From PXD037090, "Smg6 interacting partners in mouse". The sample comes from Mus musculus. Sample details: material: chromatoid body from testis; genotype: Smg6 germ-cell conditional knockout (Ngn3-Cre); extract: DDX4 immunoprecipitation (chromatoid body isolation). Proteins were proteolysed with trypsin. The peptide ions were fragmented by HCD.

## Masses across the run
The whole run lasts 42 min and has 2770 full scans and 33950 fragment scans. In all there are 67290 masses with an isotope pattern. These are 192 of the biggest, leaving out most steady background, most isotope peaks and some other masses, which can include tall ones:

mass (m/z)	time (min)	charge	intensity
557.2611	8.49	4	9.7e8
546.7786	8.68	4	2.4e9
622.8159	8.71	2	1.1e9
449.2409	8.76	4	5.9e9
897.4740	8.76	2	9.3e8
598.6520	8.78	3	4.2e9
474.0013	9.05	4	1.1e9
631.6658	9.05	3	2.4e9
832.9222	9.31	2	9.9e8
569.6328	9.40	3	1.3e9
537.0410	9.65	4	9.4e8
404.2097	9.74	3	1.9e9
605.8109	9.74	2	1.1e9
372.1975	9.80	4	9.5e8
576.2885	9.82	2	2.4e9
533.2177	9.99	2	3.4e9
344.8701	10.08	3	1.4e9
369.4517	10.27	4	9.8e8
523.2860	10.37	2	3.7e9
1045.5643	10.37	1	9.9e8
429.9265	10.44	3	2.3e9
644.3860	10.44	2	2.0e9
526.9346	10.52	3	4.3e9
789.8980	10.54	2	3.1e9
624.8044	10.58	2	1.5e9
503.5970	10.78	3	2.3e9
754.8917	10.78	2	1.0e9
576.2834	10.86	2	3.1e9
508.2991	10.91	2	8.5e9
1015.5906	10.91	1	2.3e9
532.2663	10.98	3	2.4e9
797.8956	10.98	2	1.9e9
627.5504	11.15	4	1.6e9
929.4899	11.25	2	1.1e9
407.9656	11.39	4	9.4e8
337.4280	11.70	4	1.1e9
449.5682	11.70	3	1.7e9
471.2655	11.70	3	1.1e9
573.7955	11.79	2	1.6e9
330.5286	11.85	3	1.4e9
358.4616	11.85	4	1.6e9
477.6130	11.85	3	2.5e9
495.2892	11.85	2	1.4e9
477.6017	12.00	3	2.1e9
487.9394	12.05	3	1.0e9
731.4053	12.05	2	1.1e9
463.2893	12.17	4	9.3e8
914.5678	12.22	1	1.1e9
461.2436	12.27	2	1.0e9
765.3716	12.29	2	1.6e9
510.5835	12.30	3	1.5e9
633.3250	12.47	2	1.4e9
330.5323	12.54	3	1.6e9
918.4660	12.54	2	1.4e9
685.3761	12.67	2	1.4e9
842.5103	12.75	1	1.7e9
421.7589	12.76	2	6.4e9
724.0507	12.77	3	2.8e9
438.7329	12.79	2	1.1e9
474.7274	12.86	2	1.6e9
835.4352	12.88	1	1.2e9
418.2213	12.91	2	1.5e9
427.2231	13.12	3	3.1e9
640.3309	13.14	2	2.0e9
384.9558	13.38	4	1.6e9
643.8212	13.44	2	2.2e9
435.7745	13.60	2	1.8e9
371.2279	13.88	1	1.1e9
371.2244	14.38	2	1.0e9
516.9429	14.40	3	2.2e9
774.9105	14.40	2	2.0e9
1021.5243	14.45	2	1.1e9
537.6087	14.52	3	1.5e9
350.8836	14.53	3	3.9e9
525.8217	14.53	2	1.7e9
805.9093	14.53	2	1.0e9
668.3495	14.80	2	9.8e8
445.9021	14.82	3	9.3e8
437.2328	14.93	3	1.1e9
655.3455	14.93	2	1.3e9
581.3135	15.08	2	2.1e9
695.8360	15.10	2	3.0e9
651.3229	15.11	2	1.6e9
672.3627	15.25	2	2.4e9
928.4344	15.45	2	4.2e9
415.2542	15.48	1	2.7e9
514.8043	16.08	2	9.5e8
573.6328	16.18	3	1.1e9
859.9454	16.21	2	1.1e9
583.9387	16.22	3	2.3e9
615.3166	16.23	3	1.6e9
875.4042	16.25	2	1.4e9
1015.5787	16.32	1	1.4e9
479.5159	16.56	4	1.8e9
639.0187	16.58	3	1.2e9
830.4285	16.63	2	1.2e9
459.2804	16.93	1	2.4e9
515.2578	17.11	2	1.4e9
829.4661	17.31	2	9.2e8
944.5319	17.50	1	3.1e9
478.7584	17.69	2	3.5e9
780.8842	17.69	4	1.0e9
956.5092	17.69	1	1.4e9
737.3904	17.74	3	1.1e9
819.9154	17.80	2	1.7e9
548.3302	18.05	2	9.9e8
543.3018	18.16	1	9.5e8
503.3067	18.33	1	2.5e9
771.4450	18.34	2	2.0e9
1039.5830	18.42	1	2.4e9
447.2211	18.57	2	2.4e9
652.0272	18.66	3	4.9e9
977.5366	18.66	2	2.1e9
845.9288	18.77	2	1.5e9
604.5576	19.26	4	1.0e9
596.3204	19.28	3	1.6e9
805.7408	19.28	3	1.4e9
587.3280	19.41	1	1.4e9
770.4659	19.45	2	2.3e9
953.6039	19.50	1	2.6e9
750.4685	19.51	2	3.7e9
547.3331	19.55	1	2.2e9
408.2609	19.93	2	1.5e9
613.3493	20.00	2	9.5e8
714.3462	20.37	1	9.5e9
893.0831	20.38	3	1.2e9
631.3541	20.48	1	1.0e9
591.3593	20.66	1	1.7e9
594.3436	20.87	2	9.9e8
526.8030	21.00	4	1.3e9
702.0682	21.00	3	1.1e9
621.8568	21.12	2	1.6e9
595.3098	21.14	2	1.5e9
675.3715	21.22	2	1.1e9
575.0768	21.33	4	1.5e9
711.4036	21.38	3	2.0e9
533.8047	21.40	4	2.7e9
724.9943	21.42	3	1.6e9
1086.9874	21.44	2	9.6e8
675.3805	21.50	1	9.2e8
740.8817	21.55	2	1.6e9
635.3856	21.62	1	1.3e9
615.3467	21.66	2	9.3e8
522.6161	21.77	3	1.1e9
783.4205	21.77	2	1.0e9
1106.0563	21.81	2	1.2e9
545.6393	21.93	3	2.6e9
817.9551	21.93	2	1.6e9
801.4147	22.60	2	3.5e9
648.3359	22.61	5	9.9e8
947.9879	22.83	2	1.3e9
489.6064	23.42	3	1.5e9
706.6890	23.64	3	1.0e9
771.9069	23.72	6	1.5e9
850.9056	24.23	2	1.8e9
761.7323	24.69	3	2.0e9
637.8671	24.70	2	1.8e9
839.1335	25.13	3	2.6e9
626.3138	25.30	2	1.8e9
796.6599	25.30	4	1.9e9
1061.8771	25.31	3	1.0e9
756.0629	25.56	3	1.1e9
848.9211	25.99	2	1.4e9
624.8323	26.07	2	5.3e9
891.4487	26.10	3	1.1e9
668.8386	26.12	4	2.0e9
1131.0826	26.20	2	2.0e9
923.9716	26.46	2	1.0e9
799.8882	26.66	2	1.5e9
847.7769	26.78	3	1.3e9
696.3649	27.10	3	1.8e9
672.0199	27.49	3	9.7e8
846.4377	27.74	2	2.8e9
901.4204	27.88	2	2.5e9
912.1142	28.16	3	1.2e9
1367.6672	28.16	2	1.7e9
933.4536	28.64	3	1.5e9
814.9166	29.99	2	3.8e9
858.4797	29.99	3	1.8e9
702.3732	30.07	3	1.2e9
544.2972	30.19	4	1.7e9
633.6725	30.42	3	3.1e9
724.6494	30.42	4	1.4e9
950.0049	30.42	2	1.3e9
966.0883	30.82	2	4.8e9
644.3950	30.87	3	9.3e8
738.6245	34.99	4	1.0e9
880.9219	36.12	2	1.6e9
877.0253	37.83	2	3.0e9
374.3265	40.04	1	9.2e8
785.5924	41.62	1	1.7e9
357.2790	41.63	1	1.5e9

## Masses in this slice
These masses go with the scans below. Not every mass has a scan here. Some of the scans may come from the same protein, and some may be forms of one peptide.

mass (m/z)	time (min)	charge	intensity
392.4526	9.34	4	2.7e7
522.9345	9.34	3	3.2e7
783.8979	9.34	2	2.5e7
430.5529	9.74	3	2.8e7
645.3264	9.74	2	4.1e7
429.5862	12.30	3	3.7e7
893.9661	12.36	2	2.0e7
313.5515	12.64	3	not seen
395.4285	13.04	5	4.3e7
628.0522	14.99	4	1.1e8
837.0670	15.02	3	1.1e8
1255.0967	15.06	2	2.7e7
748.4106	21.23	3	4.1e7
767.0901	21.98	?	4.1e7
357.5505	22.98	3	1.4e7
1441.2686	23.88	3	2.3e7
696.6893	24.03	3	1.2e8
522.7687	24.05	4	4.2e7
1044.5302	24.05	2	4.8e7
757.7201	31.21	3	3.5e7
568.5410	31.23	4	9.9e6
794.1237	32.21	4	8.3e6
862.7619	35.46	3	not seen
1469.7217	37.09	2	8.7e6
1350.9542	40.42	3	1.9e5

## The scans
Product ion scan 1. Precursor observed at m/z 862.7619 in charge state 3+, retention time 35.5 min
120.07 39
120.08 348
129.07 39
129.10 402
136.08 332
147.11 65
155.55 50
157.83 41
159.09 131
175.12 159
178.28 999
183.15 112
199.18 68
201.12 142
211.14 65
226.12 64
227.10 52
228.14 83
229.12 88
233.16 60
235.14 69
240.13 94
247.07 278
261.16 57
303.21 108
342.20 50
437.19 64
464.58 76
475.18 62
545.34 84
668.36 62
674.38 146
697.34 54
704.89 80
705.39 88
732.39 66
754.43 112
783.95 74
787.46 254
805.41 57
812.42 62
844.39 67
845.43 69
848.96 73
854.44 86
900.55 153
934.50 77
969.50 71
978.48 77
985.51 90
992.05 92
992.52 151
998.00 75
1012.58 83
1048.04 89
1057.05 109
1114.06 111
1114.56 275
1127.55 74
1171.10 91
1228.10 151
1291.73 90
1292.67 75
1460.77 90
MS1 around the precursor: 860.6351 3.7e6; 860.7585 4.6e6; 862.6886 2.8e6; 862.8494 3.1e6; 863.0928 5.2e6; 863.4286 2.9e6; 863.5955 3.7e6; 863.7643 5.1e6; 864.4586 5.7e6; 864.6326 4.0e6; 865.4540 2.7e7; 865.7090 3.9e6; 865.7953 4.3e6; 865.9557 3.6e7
Putative peptide: MDIDEDTAEKFYEVLLELEKR
Confidence: 99%
From: 3-keto-steroid reductase/17-beta-hydroxysteroid dehydrogenase 7 (Hsd17b7, O88736)
Fragment matches: 120.08 imm F, 136.08 imm Y, 175.12 y1+, 247.07 b2+, 303.21 y2+, 475.18 b4+, 545.34 y4+, 674.38 y5+, 783.95 y12++, 787.46 y6+, 900.55 y7+, 934.50 y15++, 1048.04 y17-NH3++, 1114.06 y18++, 1114.56 y18++ M+1, 1228.10 y20++, 1291.73 y10+

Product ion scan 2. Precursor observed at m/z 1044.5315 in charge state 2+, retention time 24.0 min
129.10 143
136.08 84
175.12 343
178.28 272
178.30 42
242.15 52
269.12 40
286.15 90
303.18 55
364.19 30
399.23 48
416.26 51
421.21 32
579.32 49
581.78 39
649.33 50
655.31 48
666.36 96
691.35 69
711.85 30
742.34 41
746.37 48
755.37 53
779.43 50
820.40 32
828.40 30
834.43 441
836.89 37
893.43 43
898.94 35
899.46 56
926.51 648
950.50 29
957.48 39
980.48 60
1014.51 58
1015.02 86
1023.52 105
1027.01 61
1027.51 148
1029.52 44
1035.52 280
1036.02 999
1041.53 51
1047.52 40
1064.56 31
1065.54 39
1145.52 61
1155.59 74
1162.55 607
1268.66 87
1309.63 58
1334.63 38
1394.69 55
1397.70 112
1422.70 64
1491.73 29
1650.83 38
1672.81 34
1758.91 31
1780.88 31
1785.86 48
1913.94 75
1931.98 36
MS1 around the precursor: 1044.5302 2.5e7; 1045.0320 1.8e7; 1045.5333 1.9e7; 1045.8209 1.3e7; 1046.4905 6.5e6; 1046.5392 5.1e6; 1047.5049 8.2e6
Putative peptide: KYEGGRELNDFISYLQR
Confidence: 99%
From: Protein disulfide-isomerase A3 (Pdia3, P27773)
Fragment matches: 136.08 imm Y, 175.12 y1+, 242.15 internal LQ, 286.15 y2-NH3+, 303.18 y2+, 364.19 internal ISY, 399.23 y3-NH3+, 416.26 y3+, 421.21 b3+, 579.32 y4+, 581.78 b10++, 649.33 y5-NH3+, 655.31 b11++, 666.36 y5+, 691.35 b6+, 711.85 b12++, 746.37 b13-H2O++, 755.37 b13++, 779.43 y6+, 820.40 b7+, 828.40 b14-NH3++, 834.43 y14++, 836.89 b14++, 893.43 b15++, 898.94 y15++, 926.51 y7+, 957.48 b16++, 980.48 y16++, 1023.52 y8-H2O+, 1029.52 b9-H2O+, 1035.52 p-H2O++, 1036.02 p-NH3++, 1041.53 y8+, 1047.52 b9+, 1145.52 b10-NH3+, 1155.59 y9+, 1162.55 b10+, 1268.66 y10+, 1309.63 b11+, 1397.70 y11+, 1422.70 b12+, 1491.73 b13-H2O+, 1650.83 y14-NH3+, 1672.81 b14+, 1785.86 b15+, 1913.94 b16+

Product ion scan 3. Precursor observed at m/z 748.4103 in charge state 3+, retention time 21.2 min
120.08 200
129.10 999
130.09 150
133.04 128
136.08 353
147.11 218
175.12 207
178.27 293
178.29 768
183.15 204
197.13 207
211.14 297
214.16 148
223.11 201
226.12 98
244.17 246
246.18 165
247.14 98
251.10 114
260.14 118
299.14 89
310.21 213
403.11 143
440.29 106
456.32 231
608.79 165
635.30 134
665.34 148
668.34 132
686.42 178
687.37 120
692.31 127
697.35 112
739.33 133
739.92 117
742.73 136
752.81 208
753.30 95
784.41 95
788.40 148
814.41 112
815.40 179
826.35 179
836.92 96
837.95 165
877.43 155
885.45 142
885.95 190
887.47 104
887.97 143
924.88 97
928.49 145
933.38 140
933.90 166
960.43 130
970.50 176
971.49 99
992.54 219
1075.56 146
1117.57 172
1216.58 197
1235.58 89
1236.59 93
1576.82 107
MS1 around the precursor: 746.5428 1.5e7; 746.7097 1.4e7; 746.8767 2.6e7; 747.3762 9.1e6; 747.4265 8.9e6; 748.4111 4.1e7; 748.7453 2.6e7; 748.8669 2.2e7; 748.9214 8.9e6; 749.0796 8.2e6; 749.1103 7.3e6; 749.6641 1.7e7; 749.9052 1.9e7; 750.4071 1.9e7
Putative peptide: MKPLVVFVLGGPGAGKGTQC(+57.02)AR
Confidence: 90%
From: UMP-CMP kinase (Cmpk1, Q9DBP5)
Fragment matches: 120.08 imm F, 133.04 imm C(cam), 175.12 y1+, 260.14 b2+, 608.79 y13++, 635.30 y5+, 665.34 y14++, 692.31 y6+, 742.73 p-NH3+++, 788.40 y16++, 837.95 y17++, 877.43 y8+, 887.47 y18++, 887.97 y18++ M+1, 992.54 y20++, 1216.58 y13+

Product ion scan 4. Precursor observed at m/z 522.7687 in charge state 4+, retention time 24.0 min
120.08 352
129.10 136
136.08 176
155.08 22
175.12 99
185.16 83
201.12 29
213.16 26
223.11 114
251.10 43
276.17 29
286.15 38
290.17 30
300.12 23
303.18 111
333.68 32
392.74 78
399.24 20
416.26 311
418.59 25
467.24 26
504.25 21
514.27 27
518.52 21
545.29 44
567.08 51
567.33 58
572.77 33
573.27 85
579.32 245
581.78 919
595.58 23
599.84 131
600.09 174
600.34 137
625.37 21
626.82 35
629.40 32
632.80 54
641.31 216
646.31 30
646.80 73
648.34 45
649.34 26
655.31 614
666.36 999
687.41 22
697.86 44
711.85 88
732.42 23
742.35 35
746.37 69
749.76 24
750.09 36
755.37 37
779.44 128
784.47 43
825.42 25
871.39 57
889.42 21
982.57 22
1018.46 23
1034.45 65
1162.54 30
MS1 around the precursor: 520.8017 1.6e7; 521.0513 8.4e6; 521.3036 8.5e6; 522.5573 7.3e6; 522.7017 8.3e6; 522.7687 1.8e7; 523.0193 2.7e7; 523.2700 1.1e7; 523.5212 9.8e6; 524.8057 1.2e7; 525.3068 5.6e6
Same neutral mass as scan 2, in a different charge state and at about the same time. Recurring here: that scan's b12++, b13++, y1+, y2+, y3+, y4+, y5+ and y6+.
Putative peptide: KYEGGRELNDFISYLQR
Confidence: 99%
From: Protein disulfide-isomerase A3 (Pdia3, P27773)
Fragment matches: 120.08 imm F, 136.08 imm Y, 175.12 y1+, 201.12 internal IS, 223.11 internal SY-CO, 251.10 internal SY, 286.15 y2-NH3+, 290.17 y4++, 303.18 y2+, 333.68 y5++, 399.24 y3-NH3+, 416.26 y3+, 467.24 b8++, 572.77 b10-H2O++, 573.27 b10-NH3++, 579.32 y4+, 581.78 b10++, 646.31 b11-H2O++, 646.80 b11-NH3++, 648.34 y5-H2O+, 655.31 b11++, 666.36 y5+, 711.85 b12++, 746.37 b13-H2O++, 755.37 b13++, 779.44 y6+, 825.42 y14-H2O++, 1162.54 b10+

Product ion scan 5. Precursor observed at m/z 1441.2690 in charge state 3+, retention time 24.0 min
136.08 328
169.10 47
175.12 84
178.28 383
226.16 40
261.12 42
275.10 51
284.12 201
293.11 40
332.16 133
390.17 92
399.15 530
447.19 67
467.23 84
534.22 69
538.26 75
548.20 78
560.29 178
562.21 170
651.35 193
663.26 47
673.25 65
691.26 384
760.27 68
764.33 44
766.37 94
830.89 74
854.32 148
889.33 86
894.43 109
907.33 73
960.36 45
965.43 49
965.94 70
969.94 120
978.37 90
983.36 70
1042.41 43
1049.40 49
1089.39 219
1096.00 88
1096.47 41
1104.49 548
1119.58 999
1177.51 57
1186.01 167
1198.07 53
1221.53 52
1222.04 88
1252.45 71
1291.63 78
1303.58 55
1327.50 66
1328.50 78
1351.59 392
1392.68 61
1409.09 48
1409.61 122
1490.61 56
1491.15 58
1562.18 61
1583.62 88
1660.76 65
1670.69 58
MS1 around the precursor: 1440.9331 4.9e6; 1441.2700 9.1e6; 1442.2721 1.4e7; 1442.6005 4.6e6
Putative peptide: not identified

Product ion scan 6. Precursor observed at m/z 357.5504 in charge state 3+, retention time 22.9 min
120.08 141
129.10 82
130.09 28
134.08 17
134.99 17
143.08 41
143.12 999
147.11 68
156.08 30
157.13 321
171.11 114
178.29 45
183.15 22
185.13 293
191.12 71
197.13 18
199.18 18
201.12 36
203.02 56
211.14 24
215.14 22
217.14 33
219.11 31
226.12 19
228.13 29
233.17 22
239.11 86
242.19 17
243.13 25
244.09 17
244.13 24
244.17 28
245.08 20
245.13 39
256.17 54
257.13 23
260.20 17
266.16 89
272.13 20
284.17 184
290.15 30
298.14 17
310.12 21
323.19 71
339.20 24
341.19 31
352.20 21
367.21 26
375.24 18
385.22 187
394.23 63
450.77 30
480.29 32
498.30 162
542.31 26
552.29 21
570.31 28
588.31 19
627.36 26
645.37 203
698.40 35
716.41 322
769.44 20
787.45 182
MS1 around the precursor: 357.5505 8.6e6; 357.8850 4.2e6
Putative peptide: GILAAFLTHK
Confidence: 99%
From: UDP-glucose:glycoprotein glucosyltransferase 1 (Uggt2, E9Q4X2)
Fragment matches: 120.08 imm F, 129.10 y1-H2O+, 130.09 y1-NH3+, 143.08 internal AA, 143.12 a2+, 147.11 y1+, 157.13 internal LA-CO, 171.11 b2+, 185.13 internal LA, 191.12 internal AF-CO, 197.13 internal LT-H2O, 215.14 internal LT, 219.11 internal AF, 239.11 internal TH, 256.17 internal LAA, 266.16 y2-H2O+, 284.17 y2+, 290.15 internal AAF, 323.19 y5++, 352.20 internal LTH, 367.21 y3-H2O+, 385.22 y3+, 394.23 y7++, 450.77 y8++, 480.29 y4-H2O+, 498.30 y4+, 627.36 y5-H2O+, 645.37 y5+, 698.40 y6-H2O+, 716.41 y6+, 769.44 y7-H2O+, 787.45 y7+

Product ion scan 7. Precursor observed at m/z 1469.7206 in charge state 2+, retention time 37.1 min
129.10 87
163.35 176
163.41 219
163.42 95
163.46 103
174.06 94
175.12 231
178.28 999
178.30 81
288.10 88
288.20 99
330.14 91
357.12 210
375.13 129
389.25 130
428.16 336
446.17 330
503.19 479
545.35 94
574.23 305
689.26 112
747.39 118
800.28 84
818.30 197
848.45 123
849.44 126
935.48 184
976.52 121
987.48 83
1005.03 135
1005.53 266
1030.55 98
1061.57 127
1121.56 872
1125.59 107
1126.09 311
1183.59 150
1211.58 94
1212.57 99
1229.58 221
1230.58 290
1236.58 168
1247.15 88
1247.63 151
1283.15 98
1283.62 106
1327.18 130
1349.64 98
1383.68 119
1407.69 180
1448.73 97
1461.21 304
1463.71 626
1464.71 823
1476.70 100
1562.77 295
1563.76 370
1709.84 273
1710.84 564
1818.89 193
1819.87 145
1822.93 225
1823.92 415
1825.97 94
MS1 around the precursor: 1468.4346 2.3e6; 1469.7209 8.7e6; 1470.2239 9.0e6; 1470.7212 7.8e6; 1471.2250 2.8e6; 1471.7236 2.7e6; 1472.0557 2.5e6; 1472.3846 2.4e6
Putative peptide: (+42.01)-MNSAGADEIGKLFVGGLDWSTTQETLR
Confidence: 99%
From: DAZ-associated protein 1 (Dazap1, Q9JII5)
Fragment matches: 174.06 b1+, 175.12 y1+, 288.10 b2+, 288.20 y2+, 330.14 internal NSAG, 357.12 b3-H2O+, 375.13 b3+, 389.25 y3+, 428.16 b4-H2O+, 446.17 b4+, 503.19 b5+, 574.23 b6+, 689.26 b7+, 747.39 y6+, 800.28 b8-H2O+, 818.30 b8+, 848.45 y7+, 935.48 y8+, 1121.56 y9+, 1125.59 y20++, 1211.58 b12-H2O+, 1212.57 b12-NH3+, 1229.58 b12+, 1230.58 b12+ M+1, 1236.58 y10+, 1247.15 y23++, 1461.21 p-NH3++, 1463.71 y13+, 1464.71 y13+ M+1, 1562.77 y14+, 1563.76 y14+ M+1, 1709.84 y15+, 1822.93 y16+, 1823.92 y16+ M+1

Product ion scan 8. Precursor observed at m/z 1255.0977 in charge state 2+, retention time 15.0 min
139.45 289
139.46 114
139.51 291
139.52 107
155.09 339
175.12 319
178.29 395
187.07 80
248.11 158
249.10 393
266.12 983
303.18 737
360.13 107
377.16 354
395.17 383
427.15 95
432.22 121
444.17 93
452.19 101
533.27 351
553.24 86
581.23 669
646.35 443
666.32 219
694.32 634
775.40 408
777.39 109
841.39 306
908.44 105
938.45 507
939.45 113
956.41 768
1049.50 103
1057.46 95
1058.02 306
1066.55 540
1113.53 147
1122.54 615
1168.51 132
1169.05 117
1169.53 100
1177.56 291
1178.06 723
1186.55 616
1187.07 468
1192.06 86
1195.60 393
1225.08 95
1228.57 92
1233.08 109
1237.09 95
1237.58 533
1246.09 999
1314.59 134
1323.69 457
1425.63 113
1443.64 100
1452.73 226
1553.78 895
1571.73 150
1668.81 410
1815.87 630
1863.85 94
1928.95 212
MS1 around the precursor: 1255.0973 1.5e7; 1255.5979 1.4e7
Putative peptide: HQEGEIFDTEKEKYEITEQR
Confidence: 99%
From: Large ribosomal subunit protein eL6 (Rpl6, P47911)
Fragment matches: 175.12 y1+, 187.07 internal EG, 248.11 b2-H2O+, 249.10 b2-NH3+, 266.12 b2+, 303.18 y2+, 377.16 b3-H2O+, 395.17 b3+, 432.22 y3+, 444.17 internal QEGE, 452.19 b4+, 533.27 y4+, 553.24 a5+, 581.23 b5+, 646.35 y5+, 666.32 a6+, 694.32 b6+, 775.40 y6+, 777.39 y12++, 841.39 b7+, 908.44 y14++, 938.45 y7+, 956.41 b8+, 1049.50 y17-NH3++, 1057.46 b9+, 1058.02 y17++, 1066.55 y8+, 1113.53 y18-H2O++, 1122.54 y18++, 1177.56 y19-H2O++, 1178.06 y19-NH3++, 1195.60 y9+, 1246.09 p-H2O++, 1314.59 b11+, 1323.69 y10+, 1425.63 b12-H2O+, 1443.64 b12+, 1452.73 y11+, 1553.78 y12+, 1571.73 b13+, 1668.81 y13+, 1815.87 y14+, 1863.85 b15+, 1928.95 y15+

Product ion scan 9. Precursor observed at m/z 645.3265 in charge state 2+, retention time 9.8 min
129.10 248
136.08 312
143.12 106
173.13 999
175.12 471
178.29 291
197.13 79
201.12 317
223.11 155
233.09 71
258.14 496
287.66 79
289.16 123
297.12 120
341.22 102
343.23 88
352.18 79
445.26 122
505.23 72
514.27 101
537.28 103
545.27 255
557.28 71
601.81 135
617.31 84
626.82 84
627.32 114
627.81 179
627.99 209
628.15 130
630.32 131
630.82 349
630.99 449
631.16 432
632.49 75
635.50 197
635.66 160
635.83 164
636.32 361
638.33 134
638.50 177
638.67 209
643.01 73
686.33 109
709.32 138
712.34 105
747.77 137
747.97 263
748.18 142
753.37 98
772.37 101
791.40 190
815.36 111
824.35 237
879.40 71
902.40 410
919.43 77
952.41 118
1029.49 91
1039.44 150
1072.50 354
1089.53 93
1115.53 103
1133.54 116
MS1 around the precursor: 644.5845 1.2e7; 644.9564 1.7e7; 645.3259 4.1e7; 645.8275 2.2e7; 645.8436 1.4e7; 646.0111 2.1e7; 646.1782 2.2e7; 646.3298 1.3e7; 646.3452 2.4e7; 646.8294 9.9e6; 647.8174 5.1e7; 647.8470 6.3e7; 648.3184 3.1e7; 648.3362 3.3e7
Putative peptide: SLGLSEEERNR
Confidence: 99%
From: UDP-glucose:glycoprotein glucosyltransferase 1 (Uggt2, E9Q4X2)
Fragment matches: 173.13 a2+, 175.12 y1+, 201.12 b2+, 258.14 b3+, 289.16 y2+, 352.18 y5++, 445.26 y3+, 545.27 y9++, 557.28 y4-NH3+, 601.81 y10++, 636.32 p-H2O++, 686.33 y5-NH3+, 815.36 y6-NH3+, 902.40 y7-NH3+, 1072.50 y9-NH3+, 1089.53 y9+, 1115.53 b10+

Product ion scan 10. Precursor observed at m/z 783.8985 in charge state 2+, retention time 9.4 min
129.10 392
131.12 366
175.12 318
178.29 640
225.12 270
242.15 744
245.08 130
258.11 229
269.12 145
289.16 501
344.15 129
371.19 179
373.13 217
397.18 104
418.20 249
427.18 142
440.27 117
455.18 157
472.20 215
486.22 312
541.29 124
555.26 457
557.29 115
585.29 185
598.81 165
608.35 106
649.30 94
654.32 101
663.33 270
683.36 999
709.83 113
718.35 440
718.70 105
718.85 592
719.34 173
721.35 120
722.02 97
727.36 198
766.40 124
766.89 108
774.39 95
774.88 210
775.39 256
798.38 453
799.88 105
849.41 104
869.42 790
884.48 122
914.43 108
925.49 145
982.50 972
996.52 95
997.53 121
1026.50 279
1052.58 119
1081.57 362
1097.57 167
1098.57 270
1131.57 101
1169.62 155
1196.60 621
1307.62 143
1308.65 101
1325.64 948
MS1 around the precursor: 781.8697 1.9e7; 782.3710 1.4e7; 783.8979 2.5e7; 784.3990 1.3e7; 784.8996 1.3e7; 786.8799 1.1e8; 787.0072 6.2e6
Putative peptide: IQEDVLADKHENR
Confidence: 99%
From: UDP-glucose:glycoprotein glucosyltransferase 1 (Uggt2, E9Q4X2)
Fragment matches: 175.12 y1+, 225.12 b2-NH3+, 242.15 b2+, 245.08 internal ED, 258.11 internal QE, 289.16 y2+, 344.15 internal EDV, 371.19 b3+, 373.13 internal QED, 418.20 y3+, 472.20 internal QEDV, 486.22 b4+, 541.29 y9++, 555.26 y4+, 557.29 a5+, 585.29 b5+, 598.81 y10++, 654.32 y11-H2O++, 663.33 y11++, 683.36 y5+, 718.35 y12-H2O++, 718.85 y12-NH3++, 727.36 y12++, 774.88 p-H2O++, 775.39 p-NH3++, 798.38 y6+, 869.42 y7+, 982.50 y8+, 1081.57 y9+, 1131.57 b10-H2O+, 1196.60 y10+, 1307.62 y11-H2O+, 1325.64 y11+

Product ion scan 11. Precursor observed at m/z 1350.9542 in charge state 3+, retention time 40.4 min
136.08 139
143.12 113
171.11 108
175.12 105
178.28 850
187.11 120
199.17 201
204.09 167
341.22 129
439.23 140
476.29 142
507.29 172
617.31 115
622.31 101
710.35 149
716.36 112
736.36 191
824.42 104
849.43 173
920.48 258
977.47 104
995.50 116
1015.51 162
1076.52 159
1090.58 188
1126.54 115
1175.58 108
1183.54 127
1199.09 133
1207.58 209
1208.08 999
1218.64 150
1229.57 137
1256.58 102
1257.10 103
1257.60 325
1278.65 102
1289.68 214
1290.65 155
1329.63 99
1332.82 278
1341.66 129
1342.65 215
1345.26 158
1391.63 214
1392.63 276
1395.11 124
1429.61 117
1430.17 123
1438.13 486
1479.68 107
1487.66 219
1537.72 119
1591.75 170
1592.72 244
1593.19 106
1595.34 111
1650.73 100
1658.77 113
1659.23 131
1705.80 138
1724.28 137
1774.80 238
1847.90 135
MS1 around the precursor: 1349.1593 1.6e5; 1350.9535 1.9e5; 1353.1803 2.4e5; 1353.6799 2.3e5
Putative peptide: none found

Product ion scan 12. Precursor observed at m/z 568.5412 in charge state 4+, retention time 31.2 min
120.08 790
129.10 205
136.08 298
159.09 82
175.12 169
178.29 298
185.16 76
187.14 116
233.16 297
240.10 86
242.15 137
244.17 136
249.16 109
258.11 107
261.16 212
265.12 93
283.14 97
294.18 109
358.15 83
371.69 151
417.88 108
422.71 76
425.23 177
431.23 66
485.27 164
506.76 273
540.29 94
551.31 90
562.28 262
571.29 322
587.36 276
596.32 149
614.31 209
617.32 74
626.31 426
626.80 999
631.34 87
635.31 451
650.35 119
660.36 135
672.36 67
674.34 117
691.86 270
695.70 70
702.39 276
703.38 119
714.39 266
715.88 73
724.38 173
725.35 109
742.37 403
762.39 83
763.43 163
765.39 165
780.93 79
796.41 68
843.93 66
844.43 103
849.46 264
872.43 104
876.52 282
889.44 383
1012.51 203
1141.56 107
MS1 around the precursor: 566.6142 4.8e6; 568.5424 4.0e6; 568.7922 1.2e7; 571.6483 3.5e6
Putative peptide: DGKALEQFLQEYFDGNLKR
Confidence: 99%
From: Protein disulfide-isomerase A3 (Pdia3, P27773)
Fragment matches: 120.08 imm F, 136.08 imm Y, 175.12 y1+, 233.16 internal FL-CO, 240.10 internal EQ-H2O, 242.15 internal LQ, 258.11 internal EQ, 261.16 internal FL, 294.18 y5++, 371.69 b7++, 425.23 y7++, 485.27 b5+, 506.76 y8++, 562.28 y9-H2O++, 571.29 y9++, 587.36 y5+, 614.31 b6+, 626.31 y10-H2O++, 626.80 y10-NH3++, 635.31 y10++, 691.86 y11++, 702.39 y6+, 725.35 b7-NH3+, 742.37 b7+, 765.39 y12++, 849.46 y7+, 889.44 b8+, 1012.51 y8+, 1141.56 y9+

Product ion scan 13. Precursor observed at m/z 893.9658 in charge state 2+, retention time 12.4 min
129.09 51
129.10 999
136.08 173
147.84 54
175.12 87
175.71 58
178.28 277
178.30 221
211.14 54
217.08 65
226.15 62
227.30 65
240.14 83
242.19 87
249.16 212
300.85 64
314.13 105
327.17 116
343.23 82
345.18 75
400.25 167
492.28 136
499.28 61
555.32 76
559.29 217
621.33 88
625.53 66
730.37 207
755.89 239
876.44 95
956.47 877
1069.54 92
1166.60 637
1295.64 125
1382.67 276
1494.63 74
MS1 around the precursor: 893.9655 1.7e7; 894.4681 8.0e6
Putative peptide: YLKSEPIPESNEGPVK
Confidence: 99%
From: Protein disulfide-isomerase A3 (Pdia3, P27773)
Fragment matches: 129.10 y1-H2O+, 136.08 imm Y, 211.14 internal PI, 217.08 internal SE, 242.19 internal LK, 249.16 a2+, 314.13 internal SEP, 327.17 internal KSE-H2O, 343.23 y3+, 345.18 internal KSE, 400.25 y4+, 492.28 b4+, 730.37 y7+, 755.89 y14++, 956.47 y9+, 1069.54 y10+, 1166.60 y11+, 1295.64 y12+, 1382.67 y13+

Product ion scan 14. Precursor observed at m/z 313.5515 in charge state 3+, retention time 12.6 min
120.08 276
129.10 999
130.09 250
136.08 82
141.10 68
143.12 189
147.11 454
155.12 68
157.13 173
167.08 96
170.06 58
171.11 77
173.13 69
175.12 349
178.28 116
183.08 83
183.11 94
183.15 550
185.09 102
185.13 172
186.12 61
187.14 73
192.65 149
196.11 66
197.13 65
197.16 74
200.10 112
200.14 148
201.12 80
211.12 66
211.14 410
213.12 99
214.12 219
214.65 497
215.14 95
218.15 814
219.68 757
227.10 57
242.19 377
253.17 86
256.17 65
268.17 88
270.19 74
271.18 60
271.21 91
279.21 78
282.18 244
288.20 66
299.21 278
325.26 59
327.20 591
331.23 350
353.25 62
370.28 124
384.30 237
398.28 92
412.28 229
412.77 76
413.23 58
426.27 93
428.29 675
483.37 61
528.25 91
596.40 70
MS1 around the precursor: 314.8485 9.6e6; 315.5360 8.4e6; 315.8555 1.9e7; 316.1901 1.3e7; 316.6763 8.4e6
Putative peptide: LKGIVPLAK
Confidence: 99%
From: Protein disulfide-isomerase A3 (Pdia3, P27773)
Fragment matches: 129.10 y1-H2O+, 130.09 y1-NH3+, 141.10 b3-H2O++, 147.11 y1+, 200.14 y2-H2O+, 201.12 y2-NH3+, 214.65 y4++, 218.15 y2+, 242.19 b2+, 271.21 a3+, 282.18 b3-NH3+, 299.21 b3+, 331.23 y3+, 398.28 internal KGIV, 428.29 y4+

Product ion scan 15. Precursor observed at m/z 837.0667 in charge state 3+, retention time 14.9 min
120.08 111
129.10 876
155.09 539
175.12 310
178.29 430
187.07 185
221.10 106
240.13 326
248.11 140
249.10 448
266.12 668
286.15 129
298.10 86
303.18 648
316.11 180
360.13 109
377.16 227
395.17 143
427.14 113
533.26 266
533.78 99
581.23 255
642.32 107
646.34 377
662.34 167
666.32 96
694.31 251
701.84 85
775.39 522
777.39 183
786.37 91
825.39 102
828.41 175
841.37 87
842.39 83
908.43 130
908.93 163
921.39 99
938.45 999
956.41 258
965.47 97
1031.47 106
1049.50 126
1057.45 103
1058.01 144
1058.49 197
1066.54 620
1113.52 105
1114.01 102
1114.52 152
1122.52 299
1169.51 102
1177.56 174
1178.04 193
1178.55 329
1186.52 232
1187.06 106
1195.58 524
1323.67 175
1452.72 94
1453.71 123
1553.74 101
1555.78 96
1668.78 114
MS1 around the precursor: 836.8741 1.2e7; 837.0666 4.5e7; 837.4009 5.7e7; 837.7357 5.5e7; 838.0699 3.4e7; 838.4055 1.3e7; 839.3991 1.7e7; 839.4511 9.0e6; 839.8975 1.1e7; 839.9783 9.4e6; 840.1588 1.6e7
Same neutral mass as scan 8, at another charge and at about the same time. The peaks in common include scan 8's y9+, y10+, y11+, y12++, y13+, y14++, y17++ and y18++.
Putative peptide: HQEGEIFDTEKEKYEITEQR
Confidence: 99%
From: Large ribosomal subunit protein eL6 (Rpl6, P47911)
Fragment matches: 120.08 imm F, 175.12 y1+, 187.07 internal EG, 248.11 b2-H2O+, 249.10 b2-NH3+, 266.12 b2+, 286.15 y2-NH3+, 298.10 internal EGE-H2O, 303.18 y2+, 316.11 internal EGE, 377.16 b3-H2O+, 395.17 b3+, 533.26 y4+, 533.78 y8++, 581.23 b5+, 646.34 y5+, 662.34 y10++, 666.32 a6+, 694.31 b6+, 775.39 y6+, 777.39 y12++, 786.37 b13++, 841.37 b7+, 908.43 y14++, 908.93 y14++ M+1, 938.45 y7+, 956.41 b8+, 1049.50 y17-NH3++, 1057.45 b9+, 1058.01 y17++, 1066.54 y8+, 1113.52 y18-H2O++, 1114.01 y18-NH3++, 1122.52 y18++, 1177.56 y19-H2O++, 1178.04 y19-NH3++, 1178.55 y9-NH3+, 1195.58 y9+, 1323.67 y10+, 1452.72 y11+, 1453.71 y11+ M+1, 1553.74 y12+, 1668.78 y13+

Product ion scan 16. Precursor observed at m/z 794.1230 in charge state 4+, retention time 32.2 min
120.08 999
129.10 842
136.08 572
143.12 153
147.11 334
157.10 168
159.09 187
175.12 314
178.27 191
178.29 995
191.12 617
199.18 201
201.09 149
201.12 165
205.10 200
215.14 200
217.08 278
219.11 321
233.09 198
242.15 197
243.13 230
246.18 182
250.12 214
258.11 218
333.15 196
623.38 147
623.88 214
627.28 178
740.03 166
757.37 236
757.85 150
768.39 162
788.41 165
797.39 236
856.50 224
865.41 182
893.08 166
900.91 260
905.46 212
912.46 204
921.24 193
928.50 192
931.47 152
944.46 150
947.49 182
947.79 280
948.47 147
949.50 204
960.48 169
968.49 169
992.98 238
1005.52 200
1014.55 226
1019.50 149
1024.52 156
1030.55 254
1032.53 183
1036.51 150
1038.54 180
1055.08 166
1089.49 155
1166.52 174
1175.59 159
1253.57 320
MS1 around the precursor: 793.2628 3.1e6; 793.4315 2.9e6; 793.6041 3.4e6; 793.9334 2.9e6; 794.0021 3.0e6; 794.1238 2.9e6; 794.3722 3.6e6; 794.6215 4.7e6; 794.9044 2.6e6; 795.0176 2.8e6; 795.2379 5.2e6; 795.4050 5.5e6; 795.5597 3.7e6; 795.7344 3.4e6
Putative peptide: AFNYIEEKYDVSEAFISMTHMYQEVK isolated at M+1
Confidence: 90%
From: UDP-glucose:glycoprotein glucosyltransferase 1 (Uggt2, E9Q4X2)
Fragment matches: 120.08 imm F, 129.10 y1-H2O+, 136.08 imm Y, 147.11 y1+, 191.12 a2+, 219.11 b2+, 246.18 y2+, 333.15 b3+, 627.28 y10++, 757.37 y12++, 797.39 y6+, 893.08 y22+++, 900.91 y15++, 1089.49 y18++, 1166.52 y9+, 1253.57 y10+

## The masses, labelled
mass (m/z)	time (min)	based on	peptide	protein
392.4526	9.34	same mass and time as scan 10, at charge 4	IQEDVLADKHENR	Uggt2
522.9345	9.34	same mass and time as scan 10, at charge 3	IQEDVLADKHENR	Uggt2
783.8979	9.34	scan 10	IQEDVLADKHENR	Uggt2
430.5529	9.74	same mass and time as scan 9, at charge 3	SLGLSEEERNR	Uggt2
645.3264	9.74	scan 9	SLGLSEEERNR	Uggt2
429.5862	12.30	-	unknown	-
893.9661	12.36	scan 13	YLKSEPIPESNEGPVK	Pdia3
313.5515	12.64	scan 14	LKGIVPLAK	Pdia3
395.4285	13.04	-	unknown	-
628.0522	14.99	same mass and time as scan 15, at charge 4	HQEGEIFDTEKEKYEITEQR	Rpl6
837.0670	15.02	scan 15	HQEGEIFDTEKEKYEITEQR	Rpl6
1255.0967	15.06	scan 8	HQEGEIFDTEKEKYEITEQR	Rpl6
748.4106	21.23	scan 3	MKPLVVFVLGGPGAGKGTQC(+57.02)AR	Cmpk1
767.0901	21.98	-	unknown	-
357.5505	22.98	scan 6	GILAAFLTHK	Uggt2
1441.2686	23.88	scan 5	unknown	-
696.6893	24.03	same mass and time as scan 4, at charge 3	KYEGGRELNDFISYLQR	Pdia3
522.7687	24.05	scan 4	KYEGGRELNDFISYLQR	Pdia3
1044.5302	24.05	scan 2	KYEGGRELNDFISYLQR	Pdia3
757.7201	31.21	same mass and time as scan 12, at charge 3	DGKALEQFLQEYFDGNLKR	Pdia3
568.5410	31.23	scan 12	DGKALEQFLQEYFDGNLKR	Pdia3
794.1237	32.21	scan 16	AFNYIEEKYDVSEAFISMTHMYQEVK isolated at M+1	Uggt2
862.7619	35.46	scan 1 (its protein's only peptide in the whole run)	MDIDEDTAEKFYEVLLELEKR	Hsd17b7 (rests on one peptide)
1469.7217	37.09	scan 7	(+42.01)-MNSAGADEIGKLFVGGLDWSTTQETLR	Dazap1
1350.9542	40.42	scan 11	unknown	-

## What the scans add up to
- Scans 2, 4, 12, 13 and 14: 4 peptides of Protein disulfide-isomerase A3 (Pdia3, P27773). These scans cover residues 74-82, 345-379 and 466-482 of its 505 residues.
- Scans 6, 9, 10 and 16: 4 peptides of UDP-glucose:glycoprotein glucosyltransferase 1 (Uggt2, E9Q4X2). These scans cover residues 403-413, 531-556, 782-791 and 1183-1195 of its 1504 residues.